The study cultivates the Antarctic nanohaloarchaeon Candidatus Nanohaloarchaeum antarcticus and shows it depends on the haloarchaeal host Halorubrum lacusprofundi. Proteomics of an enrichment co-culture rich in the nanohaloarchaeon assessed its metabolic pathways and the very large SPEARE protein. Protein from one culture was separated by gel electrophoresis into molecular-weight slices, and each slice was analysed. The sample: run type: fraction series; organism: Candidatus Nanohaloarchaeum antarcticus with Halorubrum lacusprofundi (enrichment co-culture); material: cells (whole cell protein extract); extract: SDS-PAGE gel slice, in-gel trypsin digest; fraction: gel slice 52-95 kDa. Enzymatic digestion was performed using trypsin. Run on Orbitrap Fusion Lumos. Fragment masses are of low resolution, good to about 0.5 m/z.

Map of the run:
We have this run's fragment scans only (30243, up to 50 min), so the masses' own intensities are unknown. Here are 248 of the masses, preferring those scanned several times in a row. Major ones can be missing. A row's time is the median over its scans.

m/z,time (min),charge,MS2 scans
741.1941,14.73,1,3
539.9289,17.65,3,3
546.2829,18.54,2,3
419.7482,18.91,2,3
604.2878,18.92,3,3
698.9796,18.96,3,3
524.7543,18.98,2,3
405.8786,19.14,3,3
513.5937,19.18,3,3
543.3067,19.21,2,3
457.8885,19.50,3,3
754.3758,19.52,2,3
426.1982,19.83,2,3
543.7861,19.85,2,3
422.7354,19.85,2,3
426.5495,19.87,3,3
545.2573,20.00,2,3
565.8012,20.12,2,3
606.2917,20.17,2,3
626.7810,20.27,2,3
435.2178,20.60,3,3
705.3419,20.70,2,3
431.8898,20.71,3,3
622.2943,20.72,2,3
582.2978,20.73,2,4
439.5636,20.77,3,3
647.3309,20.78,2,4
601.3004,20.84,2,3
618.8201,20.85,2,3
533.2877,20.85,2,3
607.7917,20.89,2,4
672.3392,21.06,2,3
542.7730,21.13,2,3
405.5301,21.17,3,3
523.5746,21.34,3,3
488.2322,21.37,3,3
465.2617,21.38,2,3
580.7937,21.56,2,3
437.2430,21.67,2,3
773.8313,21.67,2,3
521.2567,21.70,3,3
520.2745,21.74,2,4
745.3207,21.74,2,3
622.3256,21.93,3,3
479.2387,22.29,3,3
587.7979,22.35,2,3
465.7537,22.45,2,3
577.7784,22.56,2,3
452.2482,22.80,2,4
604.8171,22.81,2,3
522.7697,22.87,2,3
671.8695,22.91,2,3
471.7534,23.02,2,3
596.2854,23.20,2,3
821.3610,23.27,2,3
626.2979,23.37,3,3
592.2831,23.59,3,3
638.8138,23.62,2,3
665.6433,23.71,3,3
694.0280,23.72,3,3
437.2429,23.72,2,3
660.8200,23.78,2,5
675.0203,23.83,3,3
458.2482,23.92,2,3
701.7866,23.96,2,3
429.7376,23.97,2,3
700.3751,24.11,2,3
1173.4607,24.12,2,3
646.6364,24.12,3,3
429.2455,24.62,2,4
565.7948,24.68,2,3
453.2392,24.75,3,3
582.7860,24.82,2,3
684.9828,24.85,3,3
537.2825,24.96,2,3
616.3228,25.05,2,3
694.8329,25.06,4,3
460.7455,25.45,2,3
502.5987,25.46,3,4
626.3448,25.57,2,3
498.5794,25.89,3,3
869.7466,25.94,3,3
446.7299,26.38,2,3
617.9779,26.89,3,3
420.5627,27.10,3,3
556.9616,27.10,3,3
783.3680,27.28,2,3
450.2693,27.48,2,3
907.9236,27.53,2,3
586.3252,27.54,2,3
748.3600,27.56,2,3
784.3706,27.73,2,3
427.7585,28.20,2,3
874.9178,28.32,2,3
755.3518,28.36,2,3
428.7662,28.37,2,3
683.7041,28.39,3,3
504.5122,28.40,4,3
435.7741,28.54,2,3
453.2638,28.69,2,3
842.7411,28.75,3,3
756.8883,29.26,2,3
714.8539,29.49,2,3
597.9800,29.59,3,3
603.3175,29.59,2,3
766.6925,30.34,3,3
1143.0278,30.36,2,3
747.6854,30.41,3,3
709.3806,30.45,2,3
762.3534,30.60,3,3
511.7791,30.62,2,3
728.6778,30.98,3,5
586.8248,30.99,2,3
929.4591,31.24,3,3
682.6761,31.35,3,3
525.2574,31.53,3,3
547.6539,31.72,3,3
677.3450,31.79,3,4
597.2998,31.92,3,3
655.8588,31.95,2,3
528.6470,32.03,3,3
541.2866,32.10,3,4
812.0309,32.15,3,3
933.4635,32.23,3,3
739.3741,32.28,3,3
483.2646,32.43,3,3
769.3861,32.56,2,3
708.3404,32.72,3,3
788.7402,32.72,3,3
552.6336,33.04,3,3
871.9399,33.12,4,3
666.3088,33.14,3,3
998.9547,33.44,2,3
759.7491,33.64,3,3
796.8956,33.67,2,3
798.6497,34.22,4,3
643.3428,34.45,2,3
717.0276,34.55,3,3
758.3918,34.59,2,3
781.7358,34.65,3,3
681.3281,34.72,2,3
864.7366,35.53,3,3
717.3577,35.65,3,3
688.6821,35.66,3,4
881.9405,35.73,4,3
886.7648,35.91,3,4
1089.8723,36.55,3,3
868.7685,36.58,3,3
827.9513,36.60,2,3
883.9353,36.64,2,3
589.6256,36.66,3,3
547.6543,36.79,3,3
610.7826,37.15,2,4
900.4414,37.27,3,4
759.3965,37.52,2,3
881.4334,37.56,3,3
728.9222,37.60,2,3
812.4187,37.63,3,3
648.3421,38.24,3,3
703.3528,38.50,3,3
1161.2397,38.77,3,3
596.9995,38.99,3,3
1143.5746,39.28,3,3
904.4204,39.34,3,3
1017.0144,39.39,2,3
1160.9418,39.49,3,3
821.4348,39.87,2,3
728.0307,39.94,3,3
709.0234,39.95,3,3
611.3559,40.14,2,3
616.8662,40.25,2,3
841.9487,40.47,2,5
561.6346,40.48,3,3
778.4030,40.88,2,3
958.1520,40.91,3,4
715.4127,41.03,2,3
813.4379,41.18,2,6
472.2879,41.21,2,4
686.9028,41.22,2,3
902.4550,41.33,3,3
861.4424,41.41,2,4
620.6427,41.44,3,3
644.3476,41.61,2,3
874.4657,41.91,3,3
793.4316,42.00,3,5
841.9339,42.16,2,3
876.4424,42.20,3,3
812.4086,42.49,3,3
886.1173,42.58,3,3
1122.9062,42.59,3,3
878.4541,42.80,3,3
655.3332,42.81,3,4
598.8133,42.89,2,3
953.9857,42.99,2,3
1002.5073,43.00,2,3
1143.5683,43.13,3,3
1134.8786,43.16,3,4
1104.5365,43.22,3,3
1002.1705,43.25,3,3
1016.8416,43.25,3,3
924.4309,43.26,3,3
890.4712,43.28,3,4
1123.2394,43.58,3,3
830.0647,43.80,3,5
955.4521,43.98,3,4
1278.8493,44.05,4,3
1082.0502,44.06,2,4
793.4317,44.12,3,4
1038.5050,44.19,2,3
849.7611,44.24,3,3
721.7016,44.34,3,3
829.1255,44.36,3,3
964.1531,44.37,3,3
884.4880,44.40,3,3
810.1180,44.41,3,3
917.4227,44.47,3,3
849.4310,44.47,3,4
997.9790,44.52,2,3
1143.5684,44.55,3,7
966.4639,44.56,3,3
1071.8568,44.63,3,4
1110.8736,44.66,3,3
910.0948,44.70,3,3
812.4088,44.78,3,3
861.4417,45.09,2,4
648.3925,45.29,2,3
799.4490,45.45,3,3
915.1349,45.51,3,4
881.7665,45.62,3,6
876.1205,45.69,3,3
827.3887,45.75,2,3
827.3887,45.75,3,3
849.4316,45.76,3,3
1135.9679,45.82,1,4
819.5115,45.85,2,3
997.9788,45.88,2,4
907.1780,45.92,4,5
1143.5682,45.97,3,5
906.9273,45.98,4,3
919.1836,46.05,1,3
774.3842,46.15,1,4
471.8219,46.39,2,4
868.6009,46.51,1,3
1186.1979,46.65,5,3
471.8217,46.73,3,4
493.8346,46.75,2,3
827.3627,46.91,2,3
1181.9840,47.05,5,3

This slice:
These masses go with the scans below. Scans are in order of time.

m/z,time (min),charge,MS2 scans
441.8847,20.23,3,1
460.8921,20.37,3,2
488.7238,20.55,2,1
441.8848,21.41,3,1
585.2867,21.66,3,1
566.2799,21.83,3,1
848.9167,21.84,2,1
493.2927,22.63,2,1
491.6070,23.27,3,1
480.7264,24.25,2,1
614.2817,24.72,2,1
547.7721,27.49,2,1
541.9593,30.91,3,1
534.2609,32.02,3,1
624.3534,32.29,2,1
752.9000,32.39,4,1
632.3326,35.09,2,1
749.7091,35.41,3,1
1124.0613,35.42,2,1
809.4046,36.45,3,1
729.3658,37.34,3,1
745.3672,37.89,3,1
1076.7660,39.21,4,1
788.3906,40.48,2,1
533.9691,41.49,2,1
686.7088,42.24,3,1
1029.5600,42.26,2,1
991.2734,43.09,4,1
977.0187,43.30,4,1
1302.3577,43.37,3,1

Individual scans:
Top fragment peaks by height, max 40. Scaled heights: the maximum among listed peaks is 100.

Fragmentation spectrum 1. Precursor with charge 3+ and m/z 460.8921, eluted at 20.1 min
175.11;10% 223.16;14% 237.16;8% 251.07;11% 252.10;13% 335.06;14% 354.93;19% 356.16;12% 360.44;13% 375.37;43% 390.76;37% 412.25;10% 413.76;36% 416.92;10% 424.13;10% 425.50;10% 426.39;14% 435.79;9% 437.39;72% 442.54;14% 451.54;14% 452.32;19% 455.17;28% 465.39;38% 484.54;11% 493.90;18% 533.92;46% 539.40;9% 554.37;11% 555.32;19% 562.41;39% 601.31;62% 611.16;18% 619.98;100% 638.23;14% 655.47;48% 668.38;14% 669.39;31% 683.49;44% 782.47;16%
Assigned peaks:
619.98 y10(2+)
601.31 y5
655.47 y11(2+)
375.37 y3
562.41 y9(2+)
465.39 y8(2+)
390.76 b7(2+)
413.76 y10(3+)
455.17 parent-H2O(3+)
452.32 b4
175.11 y1
Proposed peptide: AADH[+57.0215]GRDPESLR
ID confidence: 45%
Not ruled out: AAD[+57.0215]HGRDPESLR [20%]; AADHGRD[+57.0215]PESLR [10%]
Same sequence; the site is what is uncertain.

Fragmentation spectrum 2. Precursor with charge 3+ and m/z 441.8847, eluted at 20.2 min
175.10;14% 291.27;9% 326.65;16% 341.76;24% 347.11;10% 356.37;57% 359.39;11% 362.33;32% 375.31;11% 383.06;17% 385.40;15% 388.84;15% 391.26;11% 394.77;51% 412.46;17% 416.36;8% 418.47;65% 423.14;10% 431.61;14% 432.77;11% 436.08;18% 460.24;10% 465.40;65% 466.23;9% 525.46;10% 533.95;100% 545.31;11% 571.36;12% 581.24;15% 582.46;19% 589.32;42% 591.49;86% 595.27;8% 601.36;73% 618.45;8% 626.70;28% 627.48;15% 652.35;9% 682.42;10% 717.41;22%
Assigned peaks:
533.95 y9(2+)
591.49 y10(2+)
601.36 y5
418.47 y11(3+)
465.40 y8(2+)
356.37 y9(3+)
394.77 y10(3+)
362.33 b7(2+)
626.70 y11(2+)
436.08 parent-H2O(3+)
175.10 y1
375.31 y3
Proposed peptide: AADHGRDPESLR
ID confidence: 98%

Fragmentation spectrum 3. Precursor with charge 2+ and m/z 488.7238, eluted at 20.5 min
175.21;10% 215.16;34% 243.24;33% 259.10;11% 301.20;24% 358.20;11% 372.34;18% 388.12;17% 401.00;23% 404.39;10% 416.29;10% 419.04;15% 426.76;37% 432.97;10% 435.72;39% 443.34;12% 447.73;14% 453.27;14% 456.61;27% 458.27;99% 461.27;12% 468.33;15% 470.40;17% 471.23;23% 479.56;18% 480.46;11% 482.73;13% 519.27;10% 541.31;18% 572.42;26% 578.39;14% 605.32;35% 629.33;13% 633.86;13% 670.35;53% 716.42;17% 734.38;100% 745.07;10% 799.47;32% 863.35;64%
Assigned peaks:
734.38 y6
458.27 y4
863.35 y7
605.32 y5
215.16 a2
243.24 b2
372.34 b3
175.21 y1
519.27 b4
Proposed peptide: LEEM[+15.9949]PGER
ID confidence: 99%

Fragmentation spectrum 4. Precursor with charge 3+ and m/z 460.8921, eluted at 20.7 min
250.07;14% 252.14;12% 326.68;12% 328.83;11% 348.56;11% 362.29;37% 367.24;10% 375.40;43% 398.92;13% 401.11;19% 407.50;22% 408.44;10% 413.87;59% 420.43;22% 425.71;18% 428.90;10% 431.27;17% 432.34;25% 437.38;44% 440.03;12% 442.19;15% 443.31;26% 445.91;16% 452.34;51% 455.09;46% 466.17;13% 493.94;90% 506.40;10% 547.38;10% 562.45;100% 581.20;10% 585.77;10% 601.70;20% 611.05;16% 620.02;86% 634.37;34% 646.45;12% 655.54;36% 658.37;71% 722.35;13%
Against scan 2, this peptide measures about 57.02 Da heavier. Shared peaks include that scan's b7(2+) and y3. Moved by the same mass, divided by the ion's charge: that scan's y5 to 658.37, y8(2+) to 493.94, y9(2+) to 562.45, y10(2+) to 620.02, y10(3+) to 413.87.
Assigned peaks:
562.45 y9(2+)
493.94 y8(2+)
620.02 y10(2+)
658.37 y5
413.87 y10(3+)
452.34 b5
455.09 parent-H2O(3+)
437.38 y11(3+)
375.40 y3
362.29 b7(2+)
655.54 y11(2+)
547.38 b10(2+)
Proposed peptide: AADHGRDPE[+57.0215]SLR
ID confidence: 65%

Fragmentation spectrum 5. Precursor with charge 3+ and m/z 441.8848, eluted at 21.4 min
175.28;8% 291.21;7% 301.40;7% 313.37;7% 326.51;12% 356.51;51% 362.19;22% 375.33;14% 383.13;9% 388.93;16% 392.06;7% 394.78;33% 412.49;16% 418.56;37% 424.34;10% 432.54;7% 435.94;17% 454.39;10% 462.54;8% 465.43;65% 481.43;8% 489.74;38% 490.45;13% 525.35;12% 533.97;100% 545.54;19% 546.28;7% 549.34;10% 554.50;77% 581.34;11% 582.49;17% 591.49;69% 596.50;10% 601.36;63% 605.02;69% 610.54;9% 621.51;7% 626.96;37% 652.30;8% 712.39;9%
The same precursor as scan 2. Recurring here: that scan's y5, y8(2+), y9(2+), y9(3+), y10(2+), y10(3+), y11(2+) and y11(3+).
Assigned peaks:
533.97 y9(2+)
591.49 y10(2+)
465.43 y8(2+)
601.36 y5
356.51 y9(3+)
626.96 y11(2+)
418.56 y11(3+)
394.78 y10(3+)
362.19 b7(2+)
582.49 y10-H2O(2+)
435.94 parent-H2O(3+)
375.33 y3
175.28 y1
301.40 y5(2+)
Proposed peptide: AADHGRDPESLR
ID confidence: 98%

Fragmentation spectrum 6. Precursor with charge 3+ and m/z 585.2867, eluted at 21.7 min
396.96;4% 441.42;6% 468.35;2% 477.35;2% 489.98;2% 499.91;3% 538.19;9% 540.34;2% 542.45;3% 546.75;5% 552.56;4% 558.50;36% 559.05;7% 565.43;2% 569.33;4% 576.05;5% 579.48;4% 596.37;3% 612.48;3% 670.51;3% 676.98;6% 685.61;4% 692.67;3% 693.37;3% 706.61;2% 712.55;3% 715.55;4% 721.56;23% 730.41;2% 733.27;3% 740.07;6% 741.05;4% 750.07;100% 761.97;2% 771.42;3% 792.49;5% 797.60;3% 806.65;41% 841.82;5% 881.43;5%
Assigned peaks:
750.07 y13(2+)
806.65 y14(2+)
721.56 y12(2+)
538.19 b7-H2O or y14(3+)
Proposed peptide: AALGGGEDRIESQH[+57.0215]EK
ID confidence: 50%
Not ruled out: AALGGGEDRIESQHE[+57.0215]K [10%]; AALGGGEDRIE[+57.0215]SQHEK [5%]
Same sequence; the site is what is uncertain.

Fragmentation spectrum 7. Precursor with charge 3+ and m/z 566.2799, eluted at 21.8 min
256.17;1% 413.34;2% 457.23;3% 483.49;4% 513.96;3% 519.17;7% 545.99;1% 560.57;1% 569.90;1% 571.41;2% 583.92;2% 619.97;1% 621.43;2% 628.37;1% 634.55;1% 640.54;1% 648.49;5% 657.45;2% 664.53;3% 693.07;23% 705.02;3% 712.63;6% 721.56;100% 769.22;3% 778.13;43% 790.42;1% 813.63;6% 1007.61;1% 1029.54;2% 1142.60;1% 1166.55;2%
Assigned peaks:
721.56 y13(2+)
778.13 y14(2+)
693.07 y12(2+)
519.17 y14(3+)
813.63 y15(2+)
664.53 y11(2+)
513.96 y8(2+)
571.41 y9(2+)
256.17 b3
Proposed peptide: AALGGGEDRIESQHEK
ID confidence: 99%

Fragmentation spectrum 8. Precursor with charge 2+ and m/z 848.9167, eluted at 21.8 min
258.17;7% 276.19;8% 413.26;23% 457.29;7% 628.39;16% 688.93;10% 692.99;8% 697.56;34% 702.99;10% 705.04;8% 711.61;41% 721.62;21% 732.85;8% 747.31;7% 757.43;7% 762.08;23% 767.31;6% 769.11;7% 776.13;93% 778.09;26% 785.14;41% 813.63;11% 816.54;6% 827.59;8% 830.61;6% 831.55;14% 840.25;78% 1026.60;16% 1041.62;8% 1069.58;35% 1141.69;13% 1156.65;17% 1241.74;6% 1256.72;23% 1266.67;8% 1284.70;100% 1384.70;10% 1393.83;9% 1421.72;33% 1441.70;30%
Same neutral mass as scan 7, in a different charge state and at about the same time. The peaks in common include scan 7's y12(2+), y13(2+), y14(2+) and y15(2+).
Assigned peaks:
1284.70 b13
776.13 b15(2+)
840.25 parent-H2O(2+)
711.61 b14(2+)
1069.58 b11
1421.72 b14
1441.70 y13
778.09 y14(2+)
1256.72 a13
413.26 y3
721.62 y13(2+)
1156.65 b12
1026.60 y8
628.39 y5
1141.69 y9
813.63 y15(2+)
1384.70 y12
1393.83 a14
827.59 b9
1266.67 b13-H2O
692.99 y12(2+)
276.19 y2
1041.62 a11
769.11 y14-H2O(2+)
757.43 y6
258.17 y2-H2O
Proposed peptide: AALGGGEDRIESQHEK
ID confidence: 99%

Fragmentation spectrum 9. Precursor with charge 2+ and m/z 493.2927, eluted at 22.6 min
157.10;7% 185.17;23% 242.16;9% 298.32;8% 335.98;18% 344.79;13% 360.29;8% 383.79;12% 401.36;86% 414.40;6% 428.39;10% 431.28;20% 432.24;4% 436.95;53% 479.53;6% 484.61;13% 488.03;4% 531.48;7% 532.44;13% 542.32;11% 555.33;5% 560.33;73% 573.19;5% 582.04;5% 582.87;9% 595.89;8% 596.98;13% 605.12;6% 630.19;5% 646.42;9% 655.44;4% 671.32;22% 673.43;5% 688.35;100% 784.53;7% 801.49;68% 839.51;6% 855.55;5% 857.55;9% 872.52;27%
Assigned peaks:
688.35 y6
401.36 y7(2+)
560.33 y5
801.49 y7
436.95 y8(2+)
872.52 y8
185.17 b2
671.32 y6-NH3
431.28 y4
344.79 y6(2+)
484.61 parent-H2O(2+)
542.32 y5-H2O
360.29 y3
298.32 b3
157.10 a2
784.53 y7-NH3
839.51 b8
414.40 y4-NH3
855.55 y8-NH3
555.33 b5
655.44 a7
432.24 y4+i
Proposed peptide: LALQEAGRK
ID confidence: 99%

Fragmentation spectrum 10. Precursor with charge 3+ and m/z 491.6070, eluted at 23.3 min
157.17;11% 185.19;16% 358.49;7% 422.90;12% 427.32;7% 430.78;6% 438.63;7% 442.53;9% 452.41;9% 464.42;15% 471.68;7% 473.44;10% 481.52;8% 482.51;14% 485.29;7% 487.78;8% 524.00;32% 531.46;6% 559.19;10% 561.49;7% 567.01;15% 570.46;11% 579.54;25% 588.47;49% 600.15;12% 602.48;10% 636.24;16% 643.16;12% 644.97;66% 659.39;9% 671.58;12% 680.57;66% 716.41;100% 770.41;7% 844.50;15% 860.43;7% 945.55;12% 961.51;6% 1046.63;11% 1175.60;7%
Assigned peaks:
716.41 y6
644.97 y11(2+)
680.57 y12(2+)
588.47 y10(2+)
524.00 y9(2+)
579.54 y10-H2O(2+)
185.19 b2
844.50 y7
464.42 y8-H2O(2+)
945.55 y8
671.58 y12-H2O(2+)
422.90 y7(2+)
157.17 a2 or y1-H2O
1046.63 y9
473.44 y8(2+)
427.32 b4
1175.60 y10
Proposed peptide: IAIETTKPTNTQR
ID confidence: 99%

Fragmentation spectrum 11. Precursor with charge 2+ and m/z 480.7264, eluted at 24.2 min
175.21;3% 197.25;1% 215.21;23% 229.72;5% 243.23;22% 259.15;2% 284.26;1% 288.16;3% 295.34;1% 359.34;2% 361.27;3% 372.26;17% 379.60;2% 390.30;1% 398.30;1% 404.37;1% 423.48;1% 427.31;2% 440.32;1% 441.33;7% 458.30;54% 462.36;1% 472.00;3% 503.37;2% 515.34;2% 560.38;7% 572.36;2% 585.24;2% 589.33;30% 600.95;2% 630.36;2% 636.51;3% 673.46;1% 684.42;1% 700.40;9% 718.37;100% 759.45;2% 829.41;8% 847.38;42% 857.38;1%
Compared with scan 3, the neutral mass is about 15.99 Da lighter. Shared peaks include that scan's b2, b3, y1 and y4. Moved by the same mass: scan 3's y5 to 589.33, y6 to 718.37, y7 to 847.38.
Assigned peaks:
718.37 y6
458.30 y4
847.38 y7
589.33 y5
215.21 a2
243.23 b2
372.26 b3
700.40 y6-H2O
829.41 y7-H2O
441.33 y4-NH3
229.72 y4(2+)
175.21 y1
472.00 parent-H2O(2+)
361.27 y3
Proposed peptide: LEEMPGER
ID confidence: 99%

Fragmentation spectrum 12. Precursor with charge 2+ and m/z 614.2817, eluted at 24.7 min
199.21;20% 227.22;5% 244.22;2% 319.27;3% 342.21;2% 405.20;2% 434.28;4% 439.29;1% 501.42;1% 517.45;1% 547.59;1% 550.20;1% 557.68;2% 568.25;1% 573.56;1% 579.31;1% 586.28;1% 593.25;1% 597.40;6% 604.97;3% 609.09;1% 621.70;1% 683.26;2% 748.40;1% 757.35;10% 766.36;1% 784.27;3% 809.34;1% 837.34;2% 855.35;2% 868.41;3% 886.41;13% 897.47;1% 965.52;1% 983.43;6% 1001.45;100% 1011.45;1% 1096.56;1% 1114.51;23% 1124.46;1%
Assigned peaks:
1001.45 y8
1114.51 y9
199.21 a2
886.41 y7
757.35 y6
597.40 y5
983.43 y8-H2O
227.22 b2
434.28 y4
868.41 y7-H2O
319.27 y3
342.21 b3
Proposed peptide: IIDEC[+57.0215]YDTAK
ID confidence: 99%

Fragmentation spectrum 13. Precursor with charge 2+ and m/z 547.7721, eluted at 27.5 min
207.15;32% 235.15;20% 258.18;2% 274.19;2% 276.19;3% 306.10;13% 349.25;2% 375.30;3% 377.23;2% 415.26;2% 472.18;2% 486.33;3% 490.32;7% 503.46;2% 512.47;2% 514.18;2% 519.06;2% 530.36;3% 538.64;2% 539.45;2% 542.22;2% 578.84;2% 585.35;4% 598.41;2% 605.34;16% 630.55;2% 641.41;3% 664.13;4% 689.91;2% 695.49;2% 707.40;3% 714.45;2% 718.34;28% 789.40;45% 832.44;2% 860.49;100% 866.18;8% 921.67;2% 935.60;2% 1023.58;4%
Assigned peaks:
860.49 y8
789.40 y7
207.15 a2
718.34 y6
235.15 b2
605.34 y5 or b6
306.10 b3
1023.58 y9
276.19 y2
375.30 y3
258.18 y2-H2O
512.47 y9(2+)
377.23 b4
Proposed peptide: AYAALDDVEK
ID confidence: 99%

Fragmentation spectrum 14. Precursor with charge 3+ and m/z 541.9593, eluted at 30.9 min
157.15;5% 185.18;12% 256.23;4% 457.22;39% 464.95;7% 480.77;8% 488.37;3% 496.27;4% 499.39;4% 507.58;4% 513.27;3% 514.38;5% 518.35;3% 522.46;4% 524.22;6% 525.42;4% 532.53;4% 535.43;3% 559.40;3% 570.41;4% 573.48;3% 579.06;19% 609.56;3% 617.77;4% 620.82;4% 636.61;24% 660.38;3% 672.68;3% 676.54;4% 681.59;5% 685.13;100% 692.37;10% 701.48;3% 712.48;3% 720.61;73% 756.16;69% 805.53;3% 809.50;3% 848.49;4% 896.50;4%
Assigned peaks:
685.13 y13(2+)
720.61 y14(2+)
756.16 y15(2+)
457.22 y13(3+)
636.61 y12(2+)
579.06 y11(2+)
185.18 b2
464.95 y9(2+)
499.39 y5
522.46 y10(2+)
570.41 y6
701.48 y7
Proposed peptide: IAAPDLDRAMAGAPVR
ID confidence: 99%

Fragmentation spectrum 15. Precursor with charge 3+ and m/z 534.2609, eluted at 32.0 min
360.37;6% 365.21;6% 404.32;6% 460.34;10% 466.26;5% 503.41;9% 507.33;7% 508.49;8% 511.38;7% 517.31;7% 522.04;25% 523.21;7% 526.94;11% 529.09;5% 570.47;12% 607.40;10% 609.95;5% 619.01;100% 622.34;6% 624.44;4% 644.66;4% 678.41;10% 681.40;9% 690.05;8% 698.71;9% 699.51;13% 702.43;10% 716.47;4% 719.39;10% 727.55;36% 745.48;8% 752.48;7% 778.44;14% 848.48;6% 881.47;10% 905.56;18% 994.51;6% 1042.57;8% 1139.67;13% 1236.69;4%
Assigned peaks:
619.01 y12(2+)
727.55 y14(2+)
522.04 y10(2+)
905.56 y9
1139.67 y11
570.47 y11(2+)
678.41 y6
607.40 y5
460.34 y4
698.71 y13(2+)
1042.57 y10
690.05 y13-H2O(2+)
365.21 b3
848.48 y8
994.51 b10
609.95 y12-H2O(2+)
466.26 y13(3+)
1236.69 y12
Proposed peptide: FGC[+57.0215]PPHGGLAFGLDR
ID confidence: 99%

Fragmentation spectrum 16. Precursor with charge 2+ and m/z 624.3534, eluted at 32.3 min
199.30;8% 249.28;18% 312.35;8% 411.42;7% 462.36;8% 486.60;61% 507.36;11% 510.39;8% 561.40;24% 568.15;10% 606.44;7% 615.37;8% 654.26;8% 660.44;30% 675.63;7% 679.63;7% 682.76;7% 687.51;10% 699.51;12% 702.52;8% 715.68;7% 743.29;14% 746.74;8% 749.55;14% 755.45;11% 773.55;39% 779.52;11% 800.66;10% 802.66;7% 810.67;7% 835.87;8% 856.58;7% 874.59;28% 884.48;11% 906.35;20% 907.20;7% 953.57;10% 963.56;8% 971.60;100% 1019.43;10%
Assigned peaks:
971.60 y9
486.60 y9(2+)
773.55 y7
660.44 y6
874.59 y8
561.40 y5
249.28 a2
755.45 y7-H2O
687.51 b6
568.15 y10(2+)
953.57 y9-H2O
615.37 parent-H2O(2+)
462.36 y4
856.58 y8-H2O
Proposed peptide: IYPTLVVEGTR
ID confidence: 99%

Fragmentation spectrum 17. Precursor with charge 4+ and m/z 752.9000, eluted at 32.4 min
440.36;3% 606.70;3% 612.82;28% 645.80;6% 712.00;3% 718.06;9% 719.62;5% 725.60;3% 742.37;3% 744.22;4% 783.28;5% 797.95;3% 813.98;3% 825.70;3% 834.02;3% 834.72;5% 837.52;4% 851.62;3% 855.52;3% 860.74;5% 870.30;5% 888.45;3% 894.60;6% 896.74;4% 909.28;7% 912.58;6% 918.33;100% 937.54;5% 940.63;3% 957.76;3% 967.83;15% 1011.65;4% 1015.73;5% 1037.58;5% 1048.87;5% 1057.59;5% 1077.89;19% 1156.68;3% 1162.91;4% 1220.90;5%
Assigned peaks:
918.33 y18(2+)
612.82 y18(3+)
1077.89 y21(2+)
967.83 y19(2+)
912.58 b10
1057.59 b11-H2O
1162.91 y23(2+)
837.52 b9-H2O
834.02 y16(2+)
855.52 b9
1156.68 b12-H2O
742.37 b8
940.63 y9
Proposed peptide: QASGLIDGLGYVPATESAKPLREGPPTAGR
ID confidence: 90%

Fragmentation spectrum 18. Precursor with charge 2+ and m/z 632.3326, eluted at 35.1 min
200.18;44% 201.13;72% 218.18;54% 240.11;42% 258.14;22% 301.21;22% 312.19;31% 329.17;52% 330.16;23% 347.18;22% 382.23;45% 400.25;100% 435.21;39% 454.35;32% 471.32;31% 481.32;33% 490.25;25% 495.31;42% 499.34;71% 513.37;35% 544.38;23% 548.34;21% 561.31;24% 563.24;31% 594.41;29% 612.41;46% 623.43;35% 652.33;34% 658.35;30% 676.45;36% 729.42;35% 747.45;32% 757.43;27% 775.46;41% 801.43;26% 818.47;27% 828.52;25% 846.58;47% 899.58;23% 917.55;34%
Assigned peaks:
400.25 b4
499.34 b5
218.18 y2
846.58 b8
612.41 b6
382.23 b4-H2O
200.18 y2-H2O
775.46 b7
623.43 parent-H2O(2+)
917.55 b9
652.33 y6
481.32 b5-H2O
594.41 b6-H2O
757.43 b7-H2O
818.47 a8
828.52 b8-H2O
899.58 b9-H2O
258.14 a3
347.18 y3
Proposed peptide: VSVNVIYAAEQA
ID confidence: 99%

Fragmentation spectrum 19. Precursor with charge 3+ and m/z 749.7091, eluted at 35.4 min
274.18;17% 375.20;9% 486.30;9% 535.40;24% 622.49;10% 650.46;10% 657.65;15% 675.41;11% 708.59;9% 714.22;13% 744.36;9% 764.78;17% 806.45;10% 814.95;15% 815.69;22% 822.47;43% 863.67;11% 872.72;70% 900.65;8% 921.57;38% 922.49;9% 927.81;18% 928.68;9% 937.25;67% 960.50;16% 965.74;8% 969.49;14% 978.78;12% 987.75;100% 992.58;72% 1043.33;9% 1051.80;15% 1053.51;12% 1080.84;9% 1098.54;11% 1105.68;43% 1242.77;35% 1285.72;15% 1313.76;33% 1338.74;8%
Assigned peaks:
987.75 y19(2+)
992.58 y10
872.72 y17(2+)
937.25 y18(2+)
822.47 y8
1105.68 y11
921.57 y9
1242.77 y12
1313.76 y13
535.40 y5
274.18 b3
764.78 y15(2+)
814.95 y16(2+)
657.65 y13(2+)
714.22 y14(2+)
978.78 y19-H2O(2+)
863.67 y17-H2O(2+)
650.46 y6
922.49 y9+i
1043.33 y20-H2O(2+)
375.20 b4
1080.84 y21(2+)
486.30 b5-H2O
Proposed peptide: SGETEDTTIAHLAVATDAGFIK
ID confidence: 99%

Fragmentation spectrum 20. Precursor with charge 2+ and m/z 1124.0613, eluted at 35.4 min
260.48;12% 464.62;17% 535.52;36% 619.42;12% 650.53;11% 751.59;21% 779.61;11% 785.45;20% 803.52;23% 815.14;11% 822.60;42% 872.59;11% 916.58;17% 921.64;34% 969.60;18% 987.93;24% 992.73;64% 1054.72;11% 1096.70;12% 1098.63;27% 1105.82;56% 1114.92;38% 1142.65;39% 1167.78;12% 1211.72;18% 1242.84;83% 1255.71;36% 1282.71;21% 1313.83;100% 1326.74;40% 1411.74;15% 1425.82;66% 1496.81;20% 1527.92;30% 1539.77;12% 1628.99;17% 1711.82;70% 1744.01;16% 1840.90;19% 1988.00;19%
Same neutral mass as scan 19, at another charge and at about the same time. Recurring here: that scan's y9, y10, y11, y12, y13, y16(2+), y17(2+) and y19(2+).
Assigned peaks:
1313.83 y13
1242.84 y12
1425.82 b14
992.73 y10
1105.82 y11
822.60 y8
1326.74 b13
1142.65 b11
1114.92 parent-H2O(2+)
1255.71 b12
535.52 y5
921.64 y9
1527.92 y15
987.93 y19(2+)
803.52 b8-H2O
751.59 y7
1496.81 b15
1988.00 b20
1840.90 b19
916.58 b9-H2O
1628.99 y16
1744.01 y17
260.48 y2
619.42 b6
650.53 y6
815.14 y16(2+)
872.59 y17(2+)
Proposed peptide: SGETEDTTIAHLAVATDAGFIK
ID confidence: 99%

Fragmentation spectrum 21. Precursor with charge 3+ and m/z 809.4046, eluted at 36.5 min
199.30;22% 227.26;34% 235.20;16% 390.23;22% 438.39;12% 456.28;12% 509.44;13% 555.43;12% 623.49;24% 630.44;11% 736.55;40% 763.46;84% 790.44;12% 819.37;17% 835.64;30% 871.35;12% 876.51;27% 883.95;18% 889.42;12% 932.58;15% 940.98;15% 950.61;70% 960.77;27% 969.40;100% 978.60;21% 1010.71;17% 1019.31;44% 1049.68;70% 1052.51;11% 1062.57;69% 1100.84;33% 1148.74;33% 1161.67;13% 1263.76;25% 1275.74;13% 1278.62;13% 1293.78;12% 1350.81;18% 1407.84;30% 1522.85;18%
Assigned peaks:
969.40 y18(2+)
950.61 y8
1049.68 y9
1019.31 y19(2+)
736.55 y6
227.26 b2
1148.74 y10
1100.84 y20(2+)
835.64 y7
1407.84 y13
960.77 y18-H2O(2+)
876.51 a8
1263.76 y11
623.49 y5
390.23 b3
199.30 a2
1522.85 y14
883.95 y16(2+)
1350.81 y12
819.37 y15(2+)
940.98 y17(2+)
1278.62 b12
509.44 y4
438.39 y3
Proposed peptide: LLYVGNEDDGSDVVDVLNAYKK
ID confidence: 99%

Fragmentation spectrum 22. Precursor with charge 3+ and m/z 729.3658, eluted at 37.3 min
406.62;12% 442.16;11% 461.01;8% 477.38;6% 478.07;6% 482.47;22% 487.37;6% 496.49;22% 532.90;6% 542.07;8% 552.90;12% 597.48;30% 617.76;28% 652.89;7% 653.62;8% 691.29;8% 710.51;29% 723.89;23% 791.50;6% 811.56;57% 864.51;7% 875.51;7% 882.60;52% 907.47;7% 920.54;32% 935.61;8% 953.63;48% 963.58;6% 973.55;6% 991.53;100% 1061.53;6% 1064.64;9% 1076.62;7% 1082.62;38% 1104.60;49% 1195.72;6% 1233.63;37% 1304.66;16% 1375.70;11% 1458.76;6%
Assigned peaks:
991.53 b9
811.56 y7
882.60 y8
1104.60 b10
953.63 y9
1082.62 y10
1233.63 b11
920.54 b8
597.48 y5
710.51 y6
617.76 b11(2+)
482.47 y4
496.49 b9(2+)
1304.66 b12
406.62 y7(2+)
552.90 b10(2+)
1375.70 b13
442.16 y8(2+)
1064.64 y10-H2O
691.29 y19(3+)
935.61 y9-H2O
461.01 b8(2+)
542.07 y10(2+)
864.51 y8-H2O
907.47 y16(2+)
652.89 b12(2+)
1195.72 y11
973.55 b9-H2O
791.50 b7
1458.76 b14-H2O
963.58 a9
532.90 y10-H2O(2+)
477.38 y9(2+)
Proposed peptide: DGSLRDFEALEAATIDHVAR
ID confidence: 99%

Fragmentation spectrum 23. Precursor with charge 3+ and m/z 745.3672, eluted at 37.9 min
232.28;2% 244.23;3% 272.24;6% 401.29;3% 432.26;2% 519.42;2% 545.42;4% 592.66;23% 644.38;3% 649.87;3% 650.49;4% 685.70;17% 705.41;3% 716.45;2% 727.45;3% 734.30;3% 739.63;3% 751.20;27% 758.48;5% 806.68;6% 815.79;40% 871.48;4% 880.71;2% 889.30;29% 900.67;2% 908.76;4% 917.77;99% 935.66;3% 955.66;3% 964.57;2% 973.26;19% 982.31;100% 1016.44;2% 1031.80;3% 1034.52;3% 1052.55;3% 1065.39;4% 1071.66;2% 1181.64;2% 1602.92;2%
Assigned peaks:
982.31 y18(2+)
917.77 y17(2+)
815.79 y15(2+)
889.30 y16(2+)
751.20 y14(2+)
592.66 y11(2+)
973.26 y18-H2O(2+)
685.70 y13(2+)
806.68 y15-H2O(2+)
272.24 b3
758.48 y7
871.48 y8
545.42 y5
1031.80 y19(2+)
649.87 y12(2+)
244.23 a3
401.29 b4
644.38 y6
734.30 b7
432.26 y4
716.45 b7-H2O
232.28 y2
Proposed peptide: DGVEGFEMADGRVLNVLAEGR
ID confidence: 99%

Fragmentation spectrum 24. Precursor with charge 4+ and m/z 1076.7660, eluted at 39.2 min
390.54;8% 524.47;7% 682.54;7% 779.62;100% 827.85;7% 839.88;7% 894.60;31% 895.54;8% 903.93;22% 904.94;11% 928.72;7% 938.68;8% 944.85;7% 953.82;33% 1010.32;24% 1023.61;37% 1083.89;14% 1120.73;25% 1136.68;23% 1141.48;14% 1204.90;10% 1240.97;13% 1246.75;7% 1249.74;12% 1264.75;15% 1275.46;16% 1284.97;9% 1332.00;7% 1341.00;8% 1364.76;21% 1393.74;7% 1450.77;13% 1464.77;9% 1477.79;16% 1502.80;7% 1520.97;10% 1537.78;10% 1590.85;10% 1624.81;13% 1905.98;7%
Assigned peaks:
779.62 y7
1023.61 y9
953.82 b16(2+)
894.60 y8
1010.32 b17(2+)
1136.68 y10
903.93 b15(2+)
1275.46 b22-H2O(2+)
1264.75 y11
1141.48 b19(2+)
1083.89 b18(2+)
1624.81 y15
1240.97 b21(2+) or y23-H2O(2+)
1450.77 y13
1249.74 y23(2+)
1537.78 y14
1520.97 b27(2+)
1204.90 b20(2+)
1464.77 b12
390.54 y7(2+)
895.54 y8+i
1341.00 b23(2+)
1246.75 y11-H2O
682.54 y6
524.47 y4
839.88 b14(2+)
827.85 b21(3+)
1393.74 y12
1905.98 b16
1332.00 b23-H2O(2+)
Proposed peptide: LEKEQSEDRFSDLTQVLFDQASLSSGEQLEDPGTYVSR
ID confidence: 99%

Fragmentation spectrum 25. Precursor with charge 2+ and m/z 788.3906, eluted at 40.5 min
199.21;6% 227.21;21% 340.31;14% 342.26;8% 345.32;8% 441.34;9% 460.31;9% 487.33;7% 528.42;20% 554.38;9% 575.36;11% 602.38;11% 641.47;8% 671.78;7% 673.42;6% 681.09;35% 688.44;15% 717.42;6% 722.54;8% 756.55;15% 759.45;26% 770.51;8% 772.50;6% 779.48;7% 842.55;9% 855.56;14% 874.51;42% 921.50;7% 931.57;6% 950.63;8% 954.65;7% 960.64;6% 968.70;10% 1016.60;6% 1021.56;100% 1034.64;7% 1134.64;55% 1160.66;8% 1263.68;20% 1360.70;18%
Assigned peaks:
1021.56 y9
1134.64 y10
874.51 y8
681.09 y12(2+)
759.45 y7
1263.68 y11
1360.70 y12
688.44 y6
575.36 y5
554.38 b5
441.34 b4
460.31 y4
345.32 y3
673.42 a6
Proposed peptide: VDPEIFDALDDLGR as its M+1 isotope
ID confidence: 99%

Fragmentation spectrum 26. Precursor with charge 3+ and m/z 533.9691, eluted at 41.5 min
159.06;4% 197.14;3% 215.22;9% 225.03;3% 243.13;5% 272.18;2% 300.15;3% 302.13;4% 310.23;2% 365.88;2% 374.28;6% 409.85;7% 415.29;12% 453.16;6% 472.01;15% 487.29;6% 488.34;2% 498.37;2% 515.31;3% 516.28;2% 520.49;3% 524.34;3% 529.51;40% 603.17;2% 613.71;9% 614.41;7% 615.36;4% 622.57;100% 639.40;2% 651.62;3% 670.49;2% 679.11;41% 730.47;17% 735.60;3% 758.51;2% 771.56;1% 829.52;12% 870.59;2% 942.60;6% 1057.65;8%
Assigned peaks:
622.57 y10(2+)
679.11 y11(2+)
529.51 y9(2+)
730.47 y6
472.01 y8(2+)
415.29 y7(2+)
829.52 y7
613.71 b10(2+) or y10-H2O(2+)
215.22 a2
1057.65 y9
942.60 y8
487.29 y4
374.28 y3
243.13 b2
159.06 immonium W
735.60 y12(2+)
524.34 b4-H2O
520.49 y9-H2O(2+)
488.34 y4+i
Proposed peptide: ELIWDLVDKIAQR as its M+1 isotope
ID confidence: 99%

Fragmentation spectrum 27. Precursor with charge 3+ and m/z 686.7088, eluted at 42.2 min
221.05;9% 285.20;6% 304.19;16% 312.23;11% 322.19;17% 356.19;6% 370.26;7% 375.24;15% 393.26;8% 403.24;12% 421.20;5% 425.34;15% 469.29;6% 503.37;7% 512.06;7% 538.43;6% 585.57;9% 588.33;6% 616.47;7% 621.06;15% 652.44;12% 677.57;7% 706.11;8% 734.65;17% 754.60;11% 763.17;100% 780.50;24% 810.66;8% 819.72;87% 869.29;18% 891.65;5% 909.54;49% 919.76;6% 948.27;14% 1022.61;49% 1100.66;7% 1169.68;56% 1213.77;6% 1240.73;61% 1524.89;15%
Assigned peaks:
763.17 y14(2+)
819.72 y15(2+)
1240.73 y10
1169.68 y9
1022.61 y8
909.54 y7
780.50 y6
869.29 y16(2+)
322.19 b3
734.65 y13(2+)
304.19 b3-H2O
425.34 y3
621.06 y10(2+)
1524.89 y14
948.27 y18(2+)
403.24 b4-H2O
652.44 y5
312.23 y2
585.57 y9(2+)
221.05 b2
393.26 a4
810.66 y15-H2O(2+)
706.11 y12(2+)
512.06 y8(2+)
677.57 y11(2+)
538.43 y4
919.76 y17(2+)
421.20 b4
891.65 y7-H2O
Proposed peptide: YGTVIGGGIAFLEQNILHR
ID confidence: 99%

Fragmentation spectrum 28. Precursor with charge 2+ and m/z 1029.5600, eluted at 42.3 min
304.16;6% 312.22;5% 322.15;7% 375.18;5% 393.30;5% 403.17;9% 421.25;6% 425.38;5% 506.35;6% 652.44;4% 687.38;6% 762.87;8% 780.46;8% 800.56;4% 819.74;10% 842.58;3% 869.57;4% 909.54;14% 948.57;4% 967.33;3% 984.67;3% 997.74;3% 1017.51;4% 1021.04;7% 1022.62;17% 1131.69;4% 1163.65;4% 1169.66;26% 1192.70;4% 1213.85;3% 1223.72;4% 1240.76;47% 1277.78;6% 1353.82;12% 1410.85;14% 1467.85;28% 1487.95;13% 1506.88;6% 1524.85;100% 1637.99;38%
Same neutral mass as scan 27, in a different charge state and at about the same time. Shared peaks include scan 27's y6, y7, y8, y9, y10, y14, y14(2+) and y15(2+).
Assigned peaks:
1524.85 y14
1240.76 y10
1637.99 y15
1467.85 y13
1169.66 y9
1022.62 y8
1410.85 y12
909.54 y7
1353.82 y11
819.74 y15(2+)
403.17 b4-H2O
780.46 y6
762.87 y14(2+)
322.15 b3
687.38 b8-H2O
304.16 b3-H2O
1506.88 y14-H2O
421.25 b4
506.35 a5
425.38 y3
393.30 a4
312.22 y2
1223.72 y10-NH3
800.56 b9-H2O
652.44 y5
1131.69 b12-H2O
Proposed peptide: YGTVIGGGIAFLEQNILHR
ID confidence: 99%

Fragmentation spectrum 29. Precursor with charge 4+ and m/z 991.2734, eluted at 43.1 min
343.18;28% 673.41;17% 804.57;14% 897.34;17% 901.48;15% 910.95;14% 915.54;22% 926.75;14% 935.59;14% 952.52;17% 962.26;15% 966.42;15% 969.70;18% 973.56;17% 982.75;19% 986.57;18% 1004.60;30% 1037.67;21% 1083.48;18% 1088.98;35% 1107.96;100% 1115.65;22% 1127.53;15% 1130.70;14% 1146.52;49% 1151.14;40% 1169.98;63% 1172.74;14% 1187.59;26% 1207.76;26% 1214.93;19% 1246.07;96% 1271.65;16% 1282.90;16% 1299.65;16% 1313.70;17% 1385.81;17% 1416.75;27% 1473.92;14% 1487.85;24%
Assigned peaks: -
Proposed peptide: unassigned

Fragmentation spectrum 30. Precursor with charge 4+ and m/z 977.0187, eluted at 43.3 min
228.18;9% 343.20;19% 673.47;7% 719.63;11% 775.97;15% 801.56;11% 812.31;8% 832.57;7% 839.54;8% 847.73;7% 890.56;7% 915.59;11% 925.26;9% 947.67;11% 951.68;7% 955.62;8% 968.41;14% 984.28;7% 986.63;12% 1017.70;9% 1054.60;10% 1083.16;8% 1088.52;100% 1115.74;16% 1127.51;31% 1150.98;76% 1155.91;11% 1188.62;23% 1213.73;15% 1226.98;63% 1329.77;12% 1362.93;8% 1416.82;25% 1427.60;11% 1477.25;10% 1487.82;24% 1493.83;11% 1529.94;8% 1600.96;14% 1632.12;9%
Assigned peaks:
1088.52 y31(3+) or b20-NH3(2+)
1150.98 y33(3+)
1226.98 y35(3+)
1416.82 y14
1487.82 y15
1188.62 y34(3+)
343.20 b3
1115.74 y11
1600.96 y16
986.63 y10
1329.77 y13
915.59 y9
1427.60 y27(2+)
1155.91 y22(2+)
801.56 y8
1477.25 y28(2+)
228.18 b2
1362.93 y26(2+)
847.73 y24(3+)
673.47 y7
Proposed peptide: VQDIADPDVVEAIDDRDIVLILASDVEANKAAVSAVR
ID confidence: 99%

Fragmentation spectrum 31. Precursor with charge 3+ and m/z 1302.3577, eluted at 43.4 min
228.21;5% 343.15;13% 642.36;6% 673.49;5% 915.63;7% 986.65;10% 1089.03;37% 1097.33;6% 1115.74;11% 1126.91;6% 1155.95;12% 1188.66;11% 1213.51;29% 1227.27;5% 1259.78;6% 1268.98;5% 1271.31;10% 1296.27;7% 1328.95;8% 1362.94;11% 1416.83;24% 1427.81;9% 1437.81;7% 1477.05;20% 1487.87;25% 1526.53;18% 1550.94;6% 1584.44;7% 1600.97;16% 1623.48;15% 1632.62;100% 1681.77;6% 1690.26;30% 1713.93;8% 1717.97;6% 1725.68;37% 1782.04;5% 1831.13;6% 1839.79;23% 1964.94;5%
The same neutral mass as scan 30, at another charge and at about the same time. Shared peaks include scan 30's y11, y14, y15, y16, y22(2+), y26(2+), y28(2+) and y34(3+).
Assigned peaks:
1632.62 y31(2+)
1725.68 y33(2+)
1089.03 y31(3+)
1690.26 y32(2+)
1213.51 y23(2+)
1487.87 y15
1416.83 y14
1839.79 y35(2+)
1477.05 y28(2+)
1526.53 y29(2+)
1600.97 y16
1623.48 y31-H2O(2+)
343.15 b3
1155.95 y22(2+)
1188.66 y34(3+)
1115.74 y11
1362.94 y26(2+)
986.65 y10
1713.93 y17
915.63 y9
642.36 b6
1126.91 y32(3+)
1782.04 y34(2+)
673.49 y7
228.21 b2
Proposed peptide: VQDIADPDVVEAIDDRDIVLILASDVEANKAAVSAVR
ID confidence: 99%

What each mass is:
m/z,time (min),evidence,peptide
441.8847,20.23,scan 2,AADHGRDPESLR
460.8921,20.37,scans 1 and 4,AADHGRDPE[+57.0215]SLR (uncertain)
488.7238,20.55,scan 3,LEEM[+15.9949]PGER
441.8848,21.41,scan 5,AADHGRDPESLR
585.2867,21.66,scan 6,AALGGGEDRIESQH[+57.0215]EK (uncertain)
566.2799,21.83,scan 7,AALGGGEDRIESQHEK
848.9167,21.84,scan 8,AALGGGEDRIESQHEK
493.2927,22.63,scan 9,LALQEAGRK
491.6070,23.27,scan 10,IAIETTKPTNTQR
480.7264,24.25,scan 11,LEEMPGER
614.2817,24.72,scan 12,IIDEC[+57.0215]YDTAK
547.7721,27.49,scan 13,AYAALDDVEK
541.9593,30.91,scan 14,IAAPDLDRAMAGAPVR
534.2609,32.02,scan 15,FGC[+57.0215]PPHGGLAFGLDR
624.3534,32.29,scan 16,IYPTLVVEGTR
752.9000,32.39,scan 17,QASGLIDGLGYVPATESAKPLREGPPTAGR
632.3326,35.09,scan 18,VSVNVIYAAEQA
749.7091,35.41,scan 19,SGETEDTTIAHLAVATDAGFIK
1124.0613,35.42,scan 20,SGETEDTTIAHLAVATDAGFIK
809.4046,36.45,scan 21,LLYVGNEDDGSDVVDVLNAYKK
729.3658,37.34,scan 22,DGSLRDFEALEAATIDHVAR
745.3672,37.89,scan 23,DGVEGFEMADGRVLNVLAEGR
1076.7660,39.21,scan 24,LEKEQSEDRFSDLTQVLFDQASLSSGEQLEDPGTYVSR
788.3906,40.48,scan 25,VDPEIFDALDDLGR as its M+1 isotope
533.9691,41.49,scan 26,ELIWDLVDKIAQR as its M+1 isotope
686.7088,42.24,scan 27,YGTVIGGGIAFLEQNILHR
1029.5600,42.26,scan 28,YGTVIGGGIAFLEQNILHR
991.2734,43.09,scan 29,unknown
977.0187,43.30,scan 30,VQDIADPDVVEAIDDRDIVLILASDVEANKAAVSAVR
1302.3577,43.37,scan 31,VQDIADPDVVEAIDDRDIVLILASDVEANKAAVSAVR